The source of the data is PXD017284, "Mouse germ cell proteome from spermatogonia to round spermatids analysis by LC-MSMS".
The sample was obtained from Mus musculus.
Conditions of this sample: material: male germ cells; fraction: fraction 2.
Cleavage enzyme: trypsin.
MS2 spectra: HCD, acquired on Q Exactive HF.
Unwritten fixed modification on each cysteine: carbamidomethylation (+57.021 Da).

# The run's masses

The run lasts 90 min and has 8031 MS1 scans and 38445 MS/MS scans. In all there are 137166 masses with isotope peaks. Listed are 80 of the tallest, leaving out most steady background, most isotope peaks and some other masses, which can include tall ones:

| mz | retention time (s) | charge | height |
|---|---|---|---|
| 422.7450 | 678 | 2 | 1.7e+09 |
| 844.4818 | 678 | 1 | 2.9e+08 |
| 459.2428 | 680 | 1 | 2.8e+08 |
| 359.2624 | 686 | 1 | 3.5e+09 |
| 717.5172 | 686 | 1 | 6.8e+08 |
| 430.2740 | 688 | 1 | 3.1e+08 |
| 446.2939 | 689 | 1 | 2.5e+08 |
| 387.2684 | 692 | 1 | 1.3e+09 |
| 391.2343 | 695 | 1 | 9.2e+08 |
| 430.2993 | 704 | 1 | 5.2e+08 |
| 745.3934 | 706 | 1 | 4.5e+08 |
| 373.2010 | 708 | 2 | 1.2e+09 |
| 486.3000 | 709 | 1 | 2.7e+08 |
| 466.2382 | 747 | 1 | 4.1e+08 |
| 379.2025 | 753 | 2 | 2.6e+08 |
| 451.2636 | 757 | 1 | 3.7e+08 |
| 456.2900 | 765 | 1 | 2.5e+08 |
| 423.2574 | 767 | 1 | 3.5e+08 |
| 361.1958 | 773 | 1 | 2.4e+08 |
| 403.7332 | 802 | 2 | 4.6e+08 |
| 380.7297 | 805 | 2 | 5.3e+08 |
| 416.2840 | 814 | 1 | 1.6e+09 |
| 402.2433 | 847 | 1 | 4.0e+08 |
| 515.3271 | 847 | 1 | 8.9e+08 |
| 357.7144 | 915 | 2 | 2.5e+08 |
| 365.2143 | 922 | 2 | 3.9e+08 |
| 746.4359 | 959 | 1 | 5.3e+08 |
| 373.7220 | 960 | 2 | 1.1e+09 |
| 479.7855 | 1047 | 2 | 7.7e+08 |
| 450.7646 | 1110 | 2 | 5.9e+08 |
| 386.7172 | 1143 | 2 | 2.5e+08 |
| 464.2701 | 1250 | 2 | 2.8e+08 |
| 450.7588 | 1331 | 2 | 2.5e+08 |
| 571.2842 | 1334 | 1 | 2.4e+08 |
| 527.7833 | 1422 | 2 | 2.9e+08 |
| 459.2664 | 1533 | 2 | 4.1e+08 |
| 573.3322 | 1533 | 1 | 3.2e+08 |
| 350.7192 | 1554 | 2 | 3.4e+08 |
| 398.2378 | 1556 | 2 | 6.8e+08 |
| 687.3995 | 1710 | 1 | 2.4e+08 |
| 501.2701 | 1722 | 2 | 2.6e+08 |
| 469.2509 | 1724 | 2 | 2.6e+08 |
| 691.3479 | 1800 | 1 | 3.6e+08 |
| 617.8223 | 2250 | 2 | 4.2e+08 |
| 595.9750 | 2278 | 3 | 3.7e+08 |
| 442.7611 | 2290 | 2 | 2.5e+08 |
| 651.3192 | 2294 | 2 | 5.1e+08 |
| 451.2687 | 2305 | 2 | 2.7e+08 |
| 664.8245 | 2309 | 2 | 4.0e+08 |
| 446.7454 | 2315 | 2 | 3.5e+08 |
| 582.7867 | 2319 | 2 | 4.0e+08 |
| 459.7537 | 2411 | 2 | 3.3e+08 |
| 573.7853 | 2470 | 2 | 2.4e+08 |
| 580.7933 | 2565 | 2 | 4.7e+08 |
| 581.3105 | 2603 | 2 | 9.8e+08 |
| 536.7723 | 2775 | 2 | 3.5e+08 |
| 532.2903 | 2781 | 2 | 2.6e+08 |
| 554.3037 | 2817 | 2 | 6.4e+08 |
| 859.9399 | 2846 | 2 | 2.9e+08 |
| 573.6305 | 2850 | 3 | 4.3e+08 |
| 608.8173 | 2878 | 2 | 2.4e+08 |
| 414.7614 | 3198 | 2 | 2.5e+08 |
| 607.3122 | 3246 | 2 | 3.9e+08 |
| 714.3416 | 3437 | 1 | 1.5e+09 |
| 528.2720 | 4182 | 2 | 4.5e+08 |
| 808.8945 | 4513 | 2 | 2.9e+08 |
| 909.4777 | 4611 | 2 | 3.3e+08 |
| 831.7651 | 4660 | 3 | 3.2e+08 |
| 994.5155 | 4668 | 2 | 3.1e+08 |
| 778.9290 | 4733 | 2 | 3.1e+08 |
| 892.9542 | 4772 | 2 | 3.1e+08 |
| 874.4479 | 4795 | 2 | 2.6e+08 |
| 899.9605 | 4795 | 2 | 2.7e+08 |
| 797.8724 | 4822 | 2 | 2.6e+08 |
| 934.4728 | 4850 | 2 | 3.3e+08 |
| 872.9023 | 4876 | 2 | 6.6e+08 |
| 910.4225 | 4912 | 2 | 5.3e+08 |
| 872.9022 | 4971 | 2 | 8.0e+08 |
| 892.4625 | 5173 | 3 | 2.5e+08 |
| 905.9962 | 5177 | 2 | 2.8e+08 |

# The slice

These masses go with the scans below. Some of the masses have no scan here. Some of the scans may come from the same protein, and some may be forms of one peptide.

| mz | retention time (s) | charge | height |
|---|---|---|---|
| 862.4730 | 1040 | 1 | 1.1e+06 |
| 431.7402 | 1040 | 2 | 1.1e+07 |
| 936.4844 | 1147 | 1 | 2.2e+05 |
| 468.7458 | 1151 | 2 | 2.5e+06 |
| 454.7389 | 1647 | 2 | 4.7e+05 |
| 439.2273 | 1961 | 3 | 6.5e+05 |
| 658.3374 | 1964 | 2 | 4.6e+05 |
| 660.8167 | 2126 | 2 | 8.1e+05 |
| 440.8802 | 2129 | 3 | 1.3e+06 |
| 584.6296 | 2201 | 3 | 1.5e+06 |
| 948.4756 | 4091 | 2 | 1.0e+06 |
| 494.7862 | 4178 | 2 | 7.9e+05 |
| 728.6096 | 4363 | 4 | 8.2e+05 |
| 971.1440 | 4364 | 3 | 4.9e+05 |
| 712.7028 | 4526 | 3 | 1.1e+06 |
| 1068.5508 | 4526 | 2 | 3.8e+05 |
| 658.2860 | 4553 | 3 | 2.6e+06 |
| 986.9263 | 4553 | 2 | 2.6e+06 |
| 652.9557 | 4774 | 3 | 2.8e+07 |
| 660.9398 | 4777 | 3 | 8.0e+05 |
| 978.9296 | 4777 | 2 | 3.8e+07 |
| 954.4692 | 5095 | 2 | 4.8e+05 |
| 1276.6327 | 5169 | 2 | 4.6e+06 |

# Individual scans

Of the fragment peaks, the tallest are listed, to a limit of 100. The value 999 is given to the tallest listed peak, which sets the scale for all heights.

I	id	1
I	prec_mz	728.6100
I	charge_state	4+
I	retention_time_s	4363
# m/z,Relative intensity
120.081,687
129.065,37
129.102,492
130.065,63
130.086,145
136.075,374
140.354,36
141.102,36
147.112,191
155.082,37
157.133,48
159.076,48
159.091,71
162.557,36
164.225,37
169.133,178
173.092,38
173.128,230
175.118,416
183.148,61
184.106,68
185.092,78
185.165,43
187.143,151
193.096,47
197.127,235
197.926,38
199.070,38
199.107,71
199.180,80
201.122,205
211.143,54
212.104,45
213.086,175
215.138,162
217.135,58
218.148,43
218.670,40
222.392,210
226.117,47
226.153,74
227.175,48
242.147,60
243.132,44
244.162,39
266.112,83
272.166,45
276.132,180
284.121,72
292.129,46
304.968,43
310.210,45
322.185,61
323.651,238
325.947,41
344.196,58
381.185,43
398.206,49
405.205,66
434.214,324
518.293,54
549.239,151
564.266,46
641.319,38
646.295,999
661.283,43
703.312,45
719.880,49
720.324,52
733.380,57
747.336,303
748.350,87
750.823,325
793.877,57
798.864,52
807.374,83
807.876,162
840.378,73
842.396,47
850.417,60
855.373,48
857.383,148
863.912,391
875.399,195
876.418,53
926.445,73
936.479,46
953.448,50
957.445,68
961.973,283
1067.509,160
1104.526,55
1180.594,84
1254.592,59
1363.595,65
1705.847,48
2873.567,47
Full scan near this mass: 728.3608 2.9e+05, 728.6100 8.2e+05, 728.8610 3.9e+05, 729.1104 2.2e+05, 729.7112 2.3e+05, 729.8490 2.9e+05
ID: KPESLTADDFSN[+0.9840]GHILPVIQTPDMQR via the M+1 peak
Reliability: fairly high, 90%
Source protein: Cytoplasmic dynein 2 heavy chain 1 (Dync2h1, Q45VK7)
Matched peaks: 175.118: y1 | 434.214: y3 | 549.239: y4 | 646.295: y5 | 323.651: y5 2+ | 747.336: y6 | 875.399: y7 | 226.153: b2 | 957.445: b9 | 1104.526: b10 | 1363.595: b13 | 750.823: b14 2+ | 807.374: b15 2+ | 863.912: b16 2+ | 961.973: b18 2+ | 857.383: y7-H2O | 798.864: b15-NH3 2+ | 953.448: b18-NH3 2+ | 155.082: internal TA-H2O | 169.133: internal PV-CO | 173.092: internal TA | 173.128: internal SL-CO | 183.148: internal LP-CO | 185.092: internal PD-CO | 187.143: internal LT-CO | 197.127: internal PV | 199.107: internal TP | 199.180: internal IL-CO | 201.122: internal SL | 211.143: internal LP | 213.086: internal PD | 215.138: internal LT | 227.175: internal IL | 242.147: internal IQ | 310.210: internal LPV | 120.081: imm F | 807.876: b15 2+ 13C

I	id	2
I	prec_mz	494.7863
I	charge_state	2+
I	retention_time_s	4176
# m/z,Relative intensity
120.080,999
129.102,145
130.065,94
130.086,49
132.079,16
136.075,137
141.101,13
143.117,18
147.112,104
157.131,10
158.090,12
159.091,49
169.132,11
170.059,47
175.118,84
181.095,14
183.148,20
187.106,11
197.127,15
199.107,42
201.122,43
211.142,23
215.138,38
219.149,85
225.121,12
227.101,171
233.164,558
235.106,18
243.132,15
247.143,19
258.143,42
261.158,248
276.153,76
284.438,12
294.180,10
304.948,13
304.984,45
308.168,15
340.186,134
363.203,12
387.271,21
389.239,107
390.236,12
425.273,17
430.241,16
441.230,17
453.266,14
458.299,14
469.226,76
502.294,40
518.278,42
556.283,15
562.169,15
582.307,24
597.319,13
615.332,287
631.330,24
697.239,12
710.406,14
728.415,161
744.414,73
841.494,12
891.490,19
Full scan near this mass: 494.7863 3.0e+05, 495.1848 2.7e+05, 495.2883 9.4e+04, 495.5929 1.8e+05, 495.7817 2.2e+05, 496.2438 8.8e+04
ID: FLLPELEK
Reliability: high, 99%
Source protein: FYVE, RhoGEF and PH domain-containing protein 1 (Fgd1, P52734) (or a close relative)
Matched peaks: 147.112: y1 | 276.153: y2 | 389.239: y3 | 518.278: y4 | 615.332: y5 | 308.168: y5 2+ | 728.415: y6 | 841.494: y7 | 261.158: b2 | 129.102: y1-H2O | 130.086: y1-NH3 | 258.143: y2-H2O | 597.319: y5-H2O | 710.406: y6-H2O | 233.164: a2 | 183.148: internal LP-CO | 199.107: internal PE-CO | 211.142: internal LP | 215.138: internal EL-CO | 225.121: internal EL-H2O | 227.101: internal PE | 243.132: internal EL | 340.186: internal LPE | 453.266: internal LLPE | 469.226: internal PELE | 120.080: imm F

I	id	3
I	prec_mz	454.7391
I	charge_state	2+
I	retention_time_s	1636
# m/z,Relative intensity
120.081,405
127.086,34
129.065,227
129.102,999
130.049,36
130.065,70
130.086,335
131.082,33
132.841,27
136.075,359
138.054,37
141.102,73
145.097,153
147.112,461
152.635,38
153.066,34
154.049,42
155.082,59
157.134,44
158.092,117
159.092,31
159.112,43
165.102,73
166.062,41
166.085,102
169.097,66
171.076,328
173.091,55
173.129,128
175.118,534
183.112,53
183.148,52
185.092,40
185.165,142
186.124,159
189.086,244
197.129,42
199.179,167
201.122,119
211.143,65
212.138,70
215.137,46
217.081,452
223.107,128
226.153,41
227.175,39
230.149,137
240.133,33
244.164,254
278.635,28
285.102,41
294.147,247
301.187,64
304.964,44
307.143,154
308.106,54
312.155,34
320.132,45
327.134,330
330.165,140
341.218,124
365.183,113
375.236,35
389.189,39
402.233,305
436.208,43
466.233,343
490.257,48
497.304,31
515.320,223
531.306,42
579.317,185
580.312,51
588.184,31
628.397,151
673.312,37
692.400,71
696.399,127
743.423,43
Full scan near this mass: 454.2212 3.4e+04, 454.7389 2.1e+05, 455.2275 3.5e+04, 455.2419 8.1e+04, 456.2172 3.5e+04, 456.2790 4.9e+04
ID: TDLITAM[+15.9949]K
Reliability: high, 99%
Source protein: Protein Jade-1 (Jade1, Q6ZPI0) (or a close relative)
Matched peaks: 147.112: y1 | 294.147: y2 | 365.183: y3 | 466.233: y4 | 579.317: y5 | 692.400: y6 | 217.081: b2 | 330.165: b3 | 129.102: y1-H2O | 130.086: y1-NH3 | 230.149: y2-CH4SO | 301.187: y3-CH4SO | 402.233: y4-CH4SO | 515.320: y5-CH4SO | 628.397: y6-CH4SO | 743.423: y7-CH4SO | 312.155: b3-H2O | 189.086: a2

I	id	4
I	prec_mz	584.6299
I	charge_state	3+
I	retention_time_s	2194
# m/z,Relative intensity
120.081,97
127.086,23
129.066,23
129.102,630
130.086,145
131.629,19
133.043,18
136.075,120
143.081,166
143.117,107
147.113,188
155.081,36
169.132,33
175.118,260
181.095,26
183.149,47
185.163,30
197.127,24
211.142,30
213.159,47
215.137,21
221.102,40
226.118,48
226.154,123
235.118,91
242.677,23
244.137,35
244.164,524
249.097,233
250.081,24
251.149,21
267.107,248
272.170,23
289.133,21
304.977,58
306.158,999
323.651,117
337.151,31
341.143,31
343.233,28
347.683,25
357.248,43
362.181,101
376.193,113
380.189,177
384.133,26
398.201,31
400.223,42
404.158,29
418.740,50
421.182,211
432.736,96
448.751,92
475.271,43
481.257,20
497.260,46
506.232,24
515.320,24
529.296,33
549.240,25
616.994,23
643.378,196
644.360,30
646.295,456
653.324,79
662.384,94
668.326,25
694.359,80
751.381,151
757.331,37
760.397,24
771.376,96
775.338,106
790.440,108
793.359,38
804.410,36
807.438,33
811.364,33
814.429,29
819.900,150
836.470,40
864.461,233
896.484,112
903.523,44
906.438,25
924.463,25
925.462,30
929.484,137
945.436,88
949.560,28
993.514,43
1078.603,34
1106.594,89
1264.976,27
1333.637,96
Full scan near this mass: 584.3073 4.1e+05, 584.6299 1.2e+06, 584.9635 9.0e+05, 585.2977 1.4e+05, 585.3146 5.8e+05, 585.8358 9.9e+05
ID: DRSWTELIVNHEPR
Reliability: fairly high, 90%
Source protein: Cytokine receptor common subunit gamma (Il2rg, P34902)
Matched peaks: 175.118: y1 | 272.170: y2 | 751.381: y6 | 376.193: y6 2+ | 864.461: y7 | 432.736: y7 2+ | 1106.594: y9 | 646.295: b5 | 323.651: b5 2+ | 775.338: b6 | 757.331: b6-H2O | 244.137: a2

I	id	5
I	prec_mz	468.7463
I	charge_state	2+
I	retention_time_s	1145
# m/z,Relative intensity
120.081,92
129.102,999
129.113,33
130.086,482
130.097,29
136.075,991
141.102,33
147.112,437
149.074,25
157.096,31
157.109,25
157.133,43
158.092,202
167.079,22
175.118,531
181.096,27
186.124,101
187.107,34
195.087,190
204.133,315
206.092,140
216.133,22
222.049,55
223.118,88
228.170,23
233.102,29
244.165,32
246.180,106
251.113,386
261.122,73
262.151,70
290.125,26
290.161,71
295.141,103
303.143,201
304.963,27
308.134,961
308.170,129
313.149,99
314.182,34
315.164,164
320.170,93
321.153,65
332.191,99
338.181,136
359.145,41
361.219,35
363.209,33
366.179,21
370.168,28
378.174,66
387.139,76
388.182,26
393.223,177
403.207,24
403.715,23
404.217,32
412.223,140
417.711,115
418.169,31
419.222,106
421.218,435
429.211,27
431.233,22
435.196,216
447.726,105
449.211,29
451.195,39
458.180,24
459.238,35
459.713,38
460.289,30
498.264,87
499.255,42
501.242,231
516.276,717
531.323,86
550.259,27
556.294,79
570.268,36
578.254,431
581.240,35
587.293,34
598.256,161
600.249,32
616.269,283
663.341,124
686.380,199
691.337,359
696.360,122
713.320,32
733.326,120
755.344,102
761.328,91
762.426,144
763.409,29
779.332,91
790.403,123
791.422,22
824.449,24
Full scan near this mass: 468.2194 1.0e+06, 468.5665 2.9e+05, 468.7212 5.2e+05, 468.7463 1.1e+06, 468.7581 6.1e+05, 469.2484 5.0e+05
ID: [+42.0106]-AHGIPSQGK
Reliability: high, 99%
Source protein: Metallophosphoesterase MPPED2 (Mpped2, Q9CZJ0)
Matched peaks: 147.112: y1 | 204.133: y2 | 332.191: y3 | 419.222: y4 | 516.276: y5 | 686.380: y7 | 412.223: y8 2+ | 251.113: b2 | 308.134: b3 | 421.218: b4 | 129.102: y1-H2O | 130.086: y1-NH3 | 186.124: y2-H2O | 187.107: y2-NH3 | 314.182: y3-H2O | 315.164: y3-NH3 | 498.264: y5-H2O | 233.102: b2-H2O | 290.125: b3-H2O | 403.207: b4-H2O | 587.293: b6-H2O | 223.118: a2 | 393.223: a4 | 295.141: internal PSQ-H2O | 308.170: internal HGI | 313.149: internal PSQ | 370.168: internal PSQG

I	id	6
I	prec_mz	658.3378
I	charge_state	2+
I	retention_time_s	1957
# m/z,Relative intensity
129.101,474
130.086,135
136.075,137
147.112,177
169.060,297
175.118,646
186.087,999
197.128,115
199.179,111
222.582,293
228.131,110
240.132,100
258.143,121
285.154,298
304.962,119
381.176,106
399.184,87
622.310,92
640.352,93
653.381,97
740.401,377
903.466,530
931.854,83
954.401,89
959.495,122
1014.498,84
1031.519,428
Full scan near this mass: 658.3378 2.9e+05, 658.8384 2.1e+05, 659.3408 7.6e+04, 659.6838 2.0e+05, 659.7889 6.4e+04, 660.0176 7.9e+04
ID: ANVQYSHVLER
Reliability: high, 99%
Source protein: Cytoplasmic dynein 2 heavy chain 1 (Dync2h1, Q45VK7)
Matched peaks: 175.118: y1 | 740.401: y6 | 903.466: y7 | 1031.519: y8 | 186.087: b2 | 285.154: b3 | 1014.498: y8-NH3 | 169.060: b2-NH3 | 228.131: internal VQ | 136.075: imm Y

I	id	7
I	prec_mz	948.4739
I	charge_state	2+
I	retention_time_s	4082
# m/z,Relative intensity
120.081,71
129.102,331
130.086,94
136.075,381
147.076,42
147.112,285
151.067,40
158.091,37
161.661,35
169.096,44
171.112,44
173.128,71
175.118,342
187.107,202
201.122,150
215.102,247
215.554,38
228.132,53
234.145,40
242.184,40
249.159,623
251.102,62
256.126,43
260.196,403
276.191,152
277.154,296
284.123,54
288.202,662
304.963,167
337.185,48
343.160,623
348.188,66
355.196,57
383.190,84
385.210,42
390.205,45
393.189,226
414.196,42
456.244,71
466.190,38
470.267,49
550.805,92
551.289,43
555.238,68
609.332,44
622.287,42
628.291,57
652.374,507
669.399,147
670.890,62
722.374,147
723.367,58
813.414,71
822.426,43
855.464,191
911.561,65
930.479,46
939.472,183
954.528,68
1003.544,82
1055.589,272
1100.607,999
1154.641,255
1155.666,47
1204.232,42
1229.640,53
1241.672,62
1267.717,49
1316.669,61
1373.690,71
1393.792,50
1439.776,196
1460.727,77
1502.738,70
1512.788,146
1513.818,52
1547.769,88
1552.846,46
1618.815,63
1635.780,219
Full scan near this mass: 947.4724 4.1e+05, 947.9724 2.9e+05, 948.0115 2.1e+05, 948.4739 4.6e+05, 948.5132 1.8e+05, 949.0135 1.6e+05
ID: YIASSGSEPPALGYVDIR via the M+1 peak
Reliability: high, 99%
Source protein: Protein Jade-1 (Jade1, Q6ZPI0)
Matched peaks: 175.118: y1 | 288.202: y2 | 722.374: y6 | 1003.544: y9 | 1100.607: y10 | 550.805: y10 2+ | 1229.640: y11 | 1316.669: y12 | 1373.690: y13 | 1460.727: y14 | 1547.769: y15 | 1618.815: y16 | 277.154: b2 | 348.188: b3 | 158.091: y1-NH3 | 385.210: y3-H2O | 249.159: a2 | 939.472: precursor-NH3 2+ | 136.075: imm Y

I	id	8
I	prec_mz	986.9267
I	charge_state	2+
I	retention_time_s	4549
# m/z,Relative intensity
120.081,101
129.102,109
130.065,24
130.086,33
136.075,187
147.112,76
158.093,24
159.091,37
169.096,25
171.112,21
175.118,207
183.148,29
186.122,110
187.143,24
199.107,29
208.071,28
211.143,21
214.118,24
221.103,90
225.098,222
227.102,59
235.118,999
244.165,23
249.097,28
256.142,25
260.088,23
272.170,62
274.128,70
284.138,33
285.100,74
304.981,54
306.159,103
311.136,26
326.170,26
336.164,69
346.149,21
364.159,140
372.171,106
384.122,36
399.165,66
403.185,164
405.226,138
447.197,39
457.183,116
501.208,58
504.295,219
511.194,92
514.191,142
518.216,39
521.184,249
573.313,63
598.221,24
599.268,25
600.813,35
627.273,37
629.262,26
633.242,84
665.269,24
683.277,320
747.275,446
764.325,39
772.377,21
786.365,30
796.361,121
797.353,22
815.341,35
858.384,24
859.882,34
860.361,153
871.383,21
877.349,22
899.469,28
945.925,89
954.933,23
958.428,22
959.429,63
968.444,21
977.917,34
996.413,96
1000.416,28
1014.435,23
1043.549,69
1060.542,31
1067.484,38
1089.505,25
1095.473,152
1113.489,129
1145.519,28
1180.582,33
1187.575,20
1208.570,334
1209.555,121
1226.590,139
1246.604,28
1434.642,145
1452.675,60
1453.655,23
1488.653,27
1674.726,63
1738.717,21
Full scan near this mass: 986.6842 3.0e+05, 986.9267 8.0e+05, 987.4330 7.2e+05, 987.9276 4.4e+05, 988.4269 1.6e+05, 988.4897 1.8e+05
ID: HPWDDISYVLPEHM[+15.9949]SM
Reliability: fairly high, 90%
Source protein: ATP-citrate synthase (Acly, Q91V92)
Matched peaks: 384.122: y3 | 521.184: y4 | 747.275: y6 | 860.361: y7 | 959.429: y8 | 1738.717: y14 | 235.118: b2 | 764.325: b6 | 1014.435: b8 | 1113.489: b9 | 1226.590: b10 | 1452.675: b12 | 457.183: y4-CH4SO | 683.277: y6-CH4SO | 796.361: y7-CH4SO | 1145.519: y10-CH4SO | 1488.653: y13-CH4SO | 403.185: b3-H2O | 518.216: b4-H2O | 633.242: b5-H2O | 996.413: b8-H2O | 1095.473: b9-H2O | 1208.570: b10-H2O | 1434.642: b12-H2O | 786.365: b13-H2O 2+ | 859.882: b14-H2O 2+ | 954.933: precursor-CH4SO 2+ | 977.917: precursor-H2O 2+ | 183.148: internal LP-CO | 199.107: internal PE-CO | 211.143: internal LP | 227.102: internal PE | 256.142: internal PW-CO | 284.138: internal PW | 285.100: internal HM[+15.9949] | 346.149: internal PEH-H2O | 364.159: internal PEH | 399.165: internal PWD | 511.194: internal PEHM[+15.9949] | 514.191: internal PWDD | 627.273: internal PWDDI | 136.075: imm Y | 159.091: imm W

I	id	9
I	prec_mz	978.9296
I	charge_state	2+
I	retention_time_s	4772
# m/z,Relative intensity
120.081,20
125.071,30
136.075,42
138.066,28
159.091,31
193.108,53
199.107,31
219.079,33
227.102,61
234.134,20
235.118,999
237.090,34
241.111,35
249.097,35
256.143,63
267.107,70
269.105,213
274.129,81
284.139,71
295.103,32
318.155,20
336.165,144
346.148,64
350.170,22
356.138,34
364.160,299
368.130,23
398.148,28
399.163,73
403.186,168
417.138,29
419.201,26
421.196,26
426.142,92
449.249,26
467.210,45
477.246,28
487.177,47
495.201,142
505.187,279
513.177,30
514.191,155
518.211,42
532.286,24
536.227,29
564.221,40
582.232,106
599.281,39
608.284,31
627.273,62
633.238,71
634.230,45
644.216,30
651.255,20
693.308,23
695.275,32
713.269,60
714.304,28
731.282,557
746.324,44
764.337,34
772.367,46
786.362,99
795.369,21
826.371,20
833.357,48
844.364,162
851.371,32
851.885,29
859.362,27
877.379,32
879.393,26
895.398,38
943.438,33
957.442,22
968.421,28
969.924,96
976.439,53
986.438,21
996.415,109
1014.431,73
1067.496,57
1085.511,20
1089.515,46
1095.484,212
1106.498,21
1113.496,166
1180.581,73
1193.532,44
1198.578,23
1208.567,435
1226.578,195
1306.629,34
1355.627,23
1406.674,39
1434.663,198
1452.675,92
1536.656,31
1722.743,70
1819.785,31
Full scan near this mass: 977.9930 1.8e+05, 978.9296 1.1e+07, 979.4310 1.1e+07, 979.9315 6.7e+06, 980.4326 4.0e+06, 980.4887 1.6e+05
Against scan 8, this peptide measures about 15.99 Da lighter. Shared peaks include scan 8's b2, b6, b8, b9, b10 and b12. Moved by the same mass: scan 8's y3 to 368.130, y4 to 505.187, y6 to 731.282, y7 to 844.364, y8 to 943.438.
ID: HPWDDISYVLPEHMSM
Reliability: high, 99%
Source protein: ATP-citrate synthase (Acly, Q91V92)
Matched peaks: 237.090: y2 | 368.130: y3 | 505.187: y4 | 634.230: y5 | 731.282: y6 | 844.364: y7 | 943.438: y8 | 1106.498: y9 | 1193.532: y10 | 1306.629: y11 | 1536.656: y13 | 1722.743: y14 | 1819.785: y15 | 235.118: b2 | 421.196: b3 | 536.227: b4 | 651.255: b5 | 764.337: b6 | 851.371: b7 | 1014.431: b8 | 1113.496: b9 | 1226.578: b10 | 1452.675: b12 | 795.369: b13 2+ | 219.079: y2-H2O | 487.177: y4-H2O | 713.269: y6-H2O | 403.186: b3-H2O | 518.211: b4-H2O | 633.238: b5-H2O | 746.324: b6-H2O | 833.357: b7-H2O | 996.415: b8-H2O | 1095.484: b9-H2O | 1208.567: b10-H2O | 1434.663: b12-H2O | 786.362: b13-H2O 2+ | 851.885: b14-H2O 2+ | 895.398: b15-H2O 2+ | 986.438: a8 | 1198.578: a10 | 969.924: precursor-H2O 2+ | 199.107: internal PE-CO | 227.102: internal PE | 241.111: internal HM-CO | 249.097: internal EH-H2O | 256.143: internal PW-CO | 267.107: internal EH | 269.105: internal HM | 284.139: internal PW | 346.148: internal PEH-H2O | 350.170: internal SYV | 356.138: internal HMS | 364.160: internal PEH | 398.148: internal EHM | 399.163: internal PWD | 417.138: internal WDD | 477.246: internal LPEH | 495.201: internal PEHM | 514.191: internal PWDD | 582.232: internal PEHMS | 627.273: internal PWDDI | 714.304: internal PWDDIS | 136.075: imm Y | 159.091: imm W

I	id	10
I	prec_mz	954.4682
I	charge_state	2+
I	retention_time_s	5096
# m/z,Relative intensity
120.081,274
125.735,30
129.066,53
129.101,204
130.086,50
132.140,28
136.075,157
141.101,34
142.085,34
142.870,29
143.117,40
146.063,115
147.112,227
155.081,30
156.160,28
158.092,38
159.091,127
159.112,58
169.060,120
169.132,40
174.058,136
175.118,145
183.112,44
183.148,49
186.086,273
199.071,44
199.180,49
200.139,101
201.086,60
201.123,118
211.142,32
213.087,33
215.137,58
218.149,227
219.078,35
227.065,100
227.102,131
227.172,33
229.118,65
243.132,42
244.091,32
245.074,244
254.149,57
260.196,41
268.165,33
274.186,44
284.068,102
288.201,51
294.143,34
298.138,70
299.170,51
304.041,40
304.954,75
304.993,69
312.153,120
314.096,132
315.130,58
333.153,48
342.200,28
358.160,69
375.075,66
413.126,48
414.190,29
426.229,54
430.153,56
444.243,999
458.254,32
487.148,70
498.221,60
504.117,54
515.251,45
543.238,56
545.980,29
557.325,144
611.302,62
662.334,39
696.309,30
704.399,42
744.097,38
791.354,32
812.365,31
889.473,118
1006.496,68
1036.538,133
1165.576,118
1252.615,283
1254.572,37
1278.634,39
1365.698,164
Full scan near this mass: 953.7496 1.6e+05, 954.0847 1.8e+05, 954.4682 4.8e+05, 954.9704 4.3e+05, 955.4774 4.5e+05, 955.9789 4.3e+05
ID: GQEDLLSEFGQFLPEAK
Reliability: high, 99%
Source protein: Paired amphipathic helix protein Sin3b (Sin3b, Q62141)
Matched peaks: 147.112: y1 | 218.149: y2 | 444.243: y4 | 557.325: y5 | 704.399: y6 | 889.473: y8 | 1036.538: y9 | 1165.576: y10 | 1252.615: y11 | 1365.698: y12 | 186.086: b2 | 315.130: b3 | 430.153: b4 | 543.238: b5 | 129.101: y1-H2O | 130.086: y1-NH3 | 200.139: y2-H2O | 201.123: y2-NH3 | 426.229: y4-H2O | 169.060: b2-NH3 | 413.126: b4-NH3 | 158.092: a2 | 183.148: internal LP-CO | 201.086: internal EA | 211.142: internal LP | 227.065: internal ED-H2O | 227.102: internal PE | 229.118: internal DL | 245.074: internal ED | 298.138: internal PEA | 333.153: internal FGQ | 342.200: internal DLL | 358.160: internal EDL | 120.081: imm F

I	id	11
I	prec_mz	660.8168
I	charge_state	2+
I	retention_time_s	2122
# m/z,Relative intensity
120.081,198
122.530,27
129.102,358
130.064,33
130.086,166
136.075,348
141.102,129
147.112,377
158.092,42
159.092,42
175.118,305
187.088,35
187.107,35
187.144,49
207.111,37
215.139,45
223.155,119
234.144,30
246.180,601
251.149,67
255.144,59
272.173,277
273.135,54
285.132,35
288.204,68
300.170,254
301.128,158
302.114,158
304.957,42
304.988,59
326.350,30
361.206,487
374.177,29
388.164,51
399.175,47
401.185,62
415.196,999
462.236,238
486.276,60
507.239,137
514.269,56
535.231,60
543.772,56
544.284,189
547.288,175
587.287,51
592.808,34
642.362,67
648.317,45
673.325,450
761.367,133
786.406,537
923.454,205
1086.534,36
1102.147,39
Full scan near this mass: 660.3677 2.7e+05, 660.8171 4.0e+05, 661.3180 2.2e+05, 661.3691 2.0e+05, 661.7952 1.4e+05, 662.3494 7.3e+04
ID: FSYHLEGSQPR
Reliability: high, 99%
Source protein: FYVE, RhoGEF and PH domain-containing protein 1 (Fgd1, P52734)
Matched peaks: 175.118: y1 | 272.173: y2 | 544.284: y5 | 673.325: y6 | 786.406: y7 | 923.454: y8 | 462.236: y8 2+ | 1086.534: y9 | 543.772: y9 2+ | 587.287: y10 2+ | 535.231: b4 | 648.317: b5 | 158.092: y1-NH3 | 255.144: y2-NH3 | 207.111: a2 | 507.239: a4 | 388.164: internal SYH | 120.081: imm F | 136.075: imm Y

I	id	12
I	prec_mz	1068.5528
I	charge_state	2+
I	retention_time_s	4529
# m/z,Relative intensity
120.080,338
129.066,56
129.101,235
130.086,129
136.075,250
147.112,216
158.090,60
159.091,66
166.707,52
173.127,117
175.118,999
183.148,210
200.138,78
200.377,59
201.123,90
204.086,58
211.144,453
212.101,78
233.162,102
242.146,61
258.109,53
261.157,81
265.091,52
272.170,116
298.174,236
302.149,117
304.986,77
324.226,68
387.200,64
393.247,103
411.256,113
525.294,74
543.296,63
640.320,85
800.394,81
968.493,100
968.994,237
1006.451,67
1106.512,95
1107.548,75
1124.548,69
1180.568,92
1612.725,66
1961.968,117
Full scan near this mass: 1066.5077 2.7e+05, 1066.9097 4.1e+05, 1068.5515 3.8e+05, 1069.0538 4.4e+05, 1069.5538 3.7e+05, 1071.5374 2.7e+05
ID: SLPLIGFEVGPPEAGERPDR
Reliability: fairly high, 90%
Source protein: FYVE, RhoGEF and PH domain-containing protein 1 (Fgd1, P52734)
Matched peaks: 175.118: y1 | 387.200: y3 | 543.296: y4 | 800.394: y7 | 1180.568: y11 | 640.320: y12 2+ | 968.493: y18 2+ | 201.123: b2 | 298.174: b3 | 411.256: b4 | 1961.968: b19 | 158.090: y1-NH3 | 1106.512: y10-NH3 | 393.247: b4-H2O | 173.127: a2 | 129.066: internal AG | 183.148: internal LP-CO | 211.144: internal LP | 258.109: internal EAG | 324.226: internal LPL | 120.080: imm F

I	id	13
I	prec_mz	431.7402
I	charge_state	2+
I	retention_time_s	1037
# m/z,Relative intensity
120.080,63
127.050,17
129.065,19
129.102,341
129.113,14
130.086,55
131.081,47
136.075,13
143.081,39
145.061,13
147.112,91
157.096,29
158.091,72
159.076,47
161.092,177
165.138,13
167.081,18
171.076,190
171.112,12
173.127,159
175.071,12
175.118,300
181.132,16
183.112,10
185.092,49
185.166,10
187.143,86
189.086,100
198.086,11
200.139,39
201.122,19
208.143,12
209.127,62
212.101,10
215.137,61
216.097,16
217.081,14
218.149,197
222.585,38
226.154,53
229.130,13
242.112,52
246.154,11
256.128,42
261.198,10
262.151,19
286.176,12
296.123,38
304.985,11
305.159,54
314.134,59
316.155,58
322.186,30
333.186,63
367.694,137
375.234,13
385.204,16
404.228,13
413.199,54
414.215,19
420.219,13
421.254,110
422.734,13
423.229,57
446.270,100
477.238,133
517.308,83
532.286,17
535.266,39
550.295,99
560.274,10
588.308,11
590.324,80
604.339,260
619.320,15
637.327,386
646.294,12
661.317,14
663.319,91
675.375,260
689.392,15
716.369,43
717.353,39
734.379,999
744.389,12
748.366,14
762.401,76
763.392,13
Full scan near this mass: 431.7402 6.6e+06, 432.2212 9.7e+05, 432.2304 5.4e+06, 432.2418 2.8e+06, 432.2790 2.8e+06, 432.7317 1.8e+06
ID: KPSEVFR
Reliability: high, 99%
Source protein: Protein Jade-1 (Jade1, Q6ZPI0) (or a close relative)
Matched peaks: 175.118: y1 | 322.186: y2 | 421.254: y3 | 550.295: y4 | 637.327: y5 | 734.379: y6 | 367.694: y6 2+ | 226.154: b2 | 158.091: y1-NH3 | 305.159: y2-NH3 | 404.228: y3-NH3 | 532.286: y4-H2O | 619.320: y5-H2O | 716.369: y6-H2O | 717.353: y6-NH3 | 208.143: b2-H2O | 209.127: b2-NH3 | 422.734: precursor-H2O 2+ | 423.229: precursor-NH3 2+ | 157.096: internal PS-CO | 167.081: internal PS-H2O | 185.092: internal PS | 189.086: internal SE-CO | 217.081: internal SE | 296.123: internal PSE-H2O | 314.134: internal PSE | 413.199: internal PSEV | 120.080: imm F | 129.113: imm R

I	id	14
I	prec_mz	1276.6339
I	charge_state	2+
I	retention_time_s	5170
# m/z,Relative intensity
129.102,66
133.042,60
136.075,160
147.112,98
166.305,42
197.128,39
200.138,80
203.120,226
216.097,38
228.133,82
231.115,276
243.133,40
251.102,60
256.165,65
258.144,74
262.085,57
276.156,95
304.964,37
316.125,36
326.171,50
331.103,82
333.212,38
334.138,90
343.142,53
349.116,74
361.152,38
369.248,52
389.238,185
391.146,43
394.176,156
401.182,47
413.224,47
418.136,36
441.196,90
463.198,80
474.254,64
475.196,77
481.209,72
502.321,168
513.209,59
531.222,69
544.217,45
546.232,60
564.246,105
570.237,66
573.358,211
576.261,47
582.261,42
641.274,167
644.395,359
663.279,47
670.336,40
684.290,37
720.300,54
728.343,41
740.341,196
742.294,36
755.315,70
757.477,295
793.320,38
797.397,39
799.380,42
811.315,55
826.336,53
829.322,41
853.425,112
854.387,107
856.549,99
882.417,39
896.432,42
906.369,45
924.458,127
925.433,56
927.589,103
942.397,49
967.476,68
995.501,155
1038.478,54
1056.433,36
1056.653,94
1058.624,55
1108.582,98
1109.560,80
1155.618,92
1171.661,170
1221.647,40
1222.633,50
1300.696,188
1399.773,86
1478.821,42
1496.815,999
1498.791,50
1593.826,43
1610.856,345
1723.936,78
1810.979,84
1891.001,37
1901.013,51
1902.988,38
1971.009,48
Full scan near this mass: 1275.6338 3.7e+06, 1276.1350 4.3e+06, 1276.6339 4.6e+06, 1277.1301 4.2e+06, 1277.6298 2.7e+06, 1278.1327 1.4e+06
ID: MVYSTCSLNPVEDEAVIAALLEK
Reliability: fairly high, 90%
Source protein: RNA cytosine C(5)-methyltransferase NSUN2 (Nsun2, Q1HFZ0)
Matched peaks: 147.112: y1 | 276.156: y2 | 389.238: y3 | 502.321: y4 | 573.358: y5 | 644.395: y6 | 757.477: y7 | 856.549: y8 | 927.589: y9 | 1171.661: y11 | 1300.696: y12 | 1399.773: y13 | 1496.815: y14 | 1610.856: y15 | 1723.936: y16 | 1810.979: y17 | 1971.009: y18 | 231.115: b2 | 394.176: b3 | 481.209: b4 | 582.261: b5 | 742.294: b6 | 829.322: b7 | 942.397: b8 | 1056.433: b9 | 129.102: y1-H2O | 258.144: y2-H2O | 1478.821: y14-H2O | 1593.826: y15-NH3 | 463.198: b4-H2O | 564.246: b5-H2O | 811.315: b7-H2O | 203.120: a2 | 197.128: internal PV | 200.138: internal LN-CO | 228.133: internal LN | 243.133: internal LE | 251.102: internal YS | 256.165: internal IAA | 262.085: internal TC | 326.171: internal PVE | 331.103: internal STC-H2O | 343.142: internal CSL-H2O | 349.116: internal STC | 361.152: internal CSL | 369.248: internal IAAL | 441.196: internal PVED | 475.196: internal CSLN | 570.237: internal PVEDE | 641.274: internal PVEDEA | 133.042: imm C(cam) | 136.075: imm Y

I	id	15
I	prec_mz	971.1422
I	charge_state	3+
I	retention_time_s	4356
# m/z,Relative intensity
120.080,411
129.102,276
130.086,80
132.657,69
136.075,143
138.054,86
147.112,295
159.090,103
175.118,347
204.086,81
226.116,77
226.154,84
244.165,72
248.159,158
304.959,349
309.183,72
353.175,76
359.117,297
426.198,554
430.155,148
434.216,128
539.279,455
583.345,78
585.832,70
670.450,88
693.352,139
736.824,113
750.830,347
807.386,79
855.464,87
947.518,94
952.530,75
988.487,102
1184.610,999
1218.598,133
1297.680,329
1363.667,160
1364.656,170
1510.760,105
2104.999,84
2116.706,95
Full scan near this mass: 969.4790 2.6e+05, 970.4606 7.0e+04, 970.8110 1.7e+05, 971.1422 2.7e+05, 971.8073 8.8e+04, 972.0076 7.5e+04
ID: KPESLTADDFSN[+0.9840]GHILPVIQTPDMQR via the M+1 peak
Reliability: fairly high, 90%
Source protein: Cytoplasmic dynein 2 heavy chain 1 (Dync2h1, Q45VK7)
Matched peaks: 175.118: y1 | 434.216: y3 | 988.487: y8 | 1184.610: y10 | 1297.680: y11 | 226.154: b2 | 750.830: b14 2+ | 120.080: imm F

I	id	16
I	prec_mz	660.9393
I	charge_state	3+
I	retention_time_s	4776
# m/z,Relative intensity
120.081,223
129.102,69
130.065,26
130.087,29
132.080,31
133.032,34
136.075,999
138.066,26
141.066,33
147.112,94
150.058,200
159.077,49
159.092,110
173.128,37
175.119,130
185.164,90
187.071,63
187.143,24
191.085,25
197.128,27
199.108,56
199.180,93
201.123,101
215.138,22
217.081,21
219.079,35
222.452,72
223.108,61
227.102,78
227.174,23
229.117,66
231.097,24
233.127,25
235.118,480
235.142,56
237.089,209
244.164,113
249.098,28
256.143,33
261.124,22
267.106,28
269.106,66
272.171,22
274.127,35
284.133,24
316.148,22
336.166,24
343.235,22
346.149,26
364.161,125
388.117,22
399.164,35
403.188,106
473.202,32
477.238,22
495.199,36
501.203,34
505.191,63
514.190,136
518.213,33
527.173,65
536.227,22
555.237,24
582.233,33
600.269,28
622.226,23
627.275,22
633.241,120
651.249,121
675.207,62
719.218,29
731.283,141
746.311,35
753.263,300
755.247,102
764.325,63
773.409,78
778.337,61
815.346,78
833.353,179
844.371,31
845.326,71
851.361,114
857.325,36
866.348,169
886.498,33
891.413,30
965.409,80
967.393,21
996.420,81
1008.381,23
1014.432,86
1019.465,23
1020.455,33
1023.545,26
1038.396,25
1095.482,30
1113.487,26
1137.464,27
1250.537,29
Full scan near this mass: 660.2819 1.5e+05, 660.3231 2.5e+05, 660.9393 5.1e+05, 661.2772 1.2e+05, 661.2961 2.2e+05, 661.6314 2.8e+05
ID: unassigned

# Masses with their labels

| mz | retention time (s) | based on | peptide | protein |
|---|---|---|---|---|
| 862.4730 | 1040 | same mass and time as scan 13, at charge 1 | KPSEVFR | Jade1 (or a close relative) |
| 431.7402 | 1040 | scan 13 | KPSEVFR | Jade1 (or a close relative) |
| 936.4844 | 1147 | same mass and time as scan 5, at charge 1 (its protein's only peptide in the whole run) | [+42.0106]-AHGIPSQGK | Mpped2 (rests on one peptide) |
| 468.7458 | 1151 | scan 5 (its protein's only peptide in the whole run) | [+42.0106]-AHGIPSQGK | Mpped2 (rests on one peptide) |
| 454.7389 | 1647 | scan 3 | TDLITAM[+15.9949]K | Jade1 (or a close relative) |
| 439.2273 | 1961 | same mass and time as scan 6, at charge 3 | ANVQYSHVLER | Dync2h1 |
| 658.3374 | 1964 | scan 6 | ANVQYSHVLER | Dync2h1 |
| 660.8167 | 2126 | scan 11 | FSYHLEGSQPR | Fgd1 |
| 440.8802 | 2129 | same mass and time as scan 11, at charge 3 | FSYHLEGSQPR | Fgd1 |
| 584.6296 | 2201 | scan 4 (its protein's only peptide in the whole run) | DRSWTELIVNHEPR | Il2rg (rests on one peptide) |
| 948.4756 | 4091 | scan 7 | YIASSGSEPPALGYVDIR via the M+1 peak | Jade1 |
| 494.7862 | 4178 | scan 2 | FLLPELEK | Fgd1 (or a close relative) |
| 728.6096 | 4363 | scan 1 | KPESLTADDFSN[+0.9840]GHILPVIQTPDMQR via the M+1 peak | Dync2h1 |
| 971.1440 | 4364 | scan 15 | KPESLTADDFSN[+0.9840]GHILPVIQTPDMQR via the M+1 peak | Dync2h1 |
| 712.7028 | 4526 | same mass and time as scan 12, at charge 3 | SLPLIGFEVGPPEAGERPDR | Fgd1 |
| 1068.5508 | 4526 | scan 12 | SLPLIGFEVGPPEAGERPDR | Fgd1 |
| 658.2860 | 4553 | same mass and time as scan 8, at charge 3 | HPWDDISYVLPEHM[+15.9949]SM | Acly |
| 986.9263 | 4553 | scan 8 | HPWDDISYVLPEHM[+15.9949]SM | Acly |
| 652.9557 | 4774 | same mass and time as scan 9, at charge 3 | HPWDDISYVLPEHMSM | Acly |
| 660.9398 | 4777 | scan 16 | unknown | - |
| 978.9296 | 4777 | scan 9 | HPWDDISYVLPEHMSM | Acly |
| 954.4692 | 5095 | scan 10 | GQEDLLSEFGQFLPEAK | Sin3b |
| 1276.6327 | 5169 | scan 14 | MVYSTCSLNPVEDEAVIAALLEK | Nsun2 |

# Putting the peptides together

- Scans 1, 6 and 15: 2 peptides of Cytoplasmic dynein 2 heavy chain 1 (Dync2h1, Q45VK7). These scans cover residues 2245-2270 and 3094-3104 of its 4306 residues.
- Scans 2, 11 and 12: 3 peptides of FYVE, RhoGEF and PH domain-containing protein 1 (Fgd1, P52734). These scans cover residues 91-101, 434-441 and 866-885 of its 960 residues. 1 of the peptides could also come from a close relative.
- Scans 3, 7 and 13: 3 peptides of Protein Jade-1 (Jade1, Q6ZPI0). These scans cover residues 44-58 and 116-133 of its 834 residues. 2 of the peptides could also come from a close relative.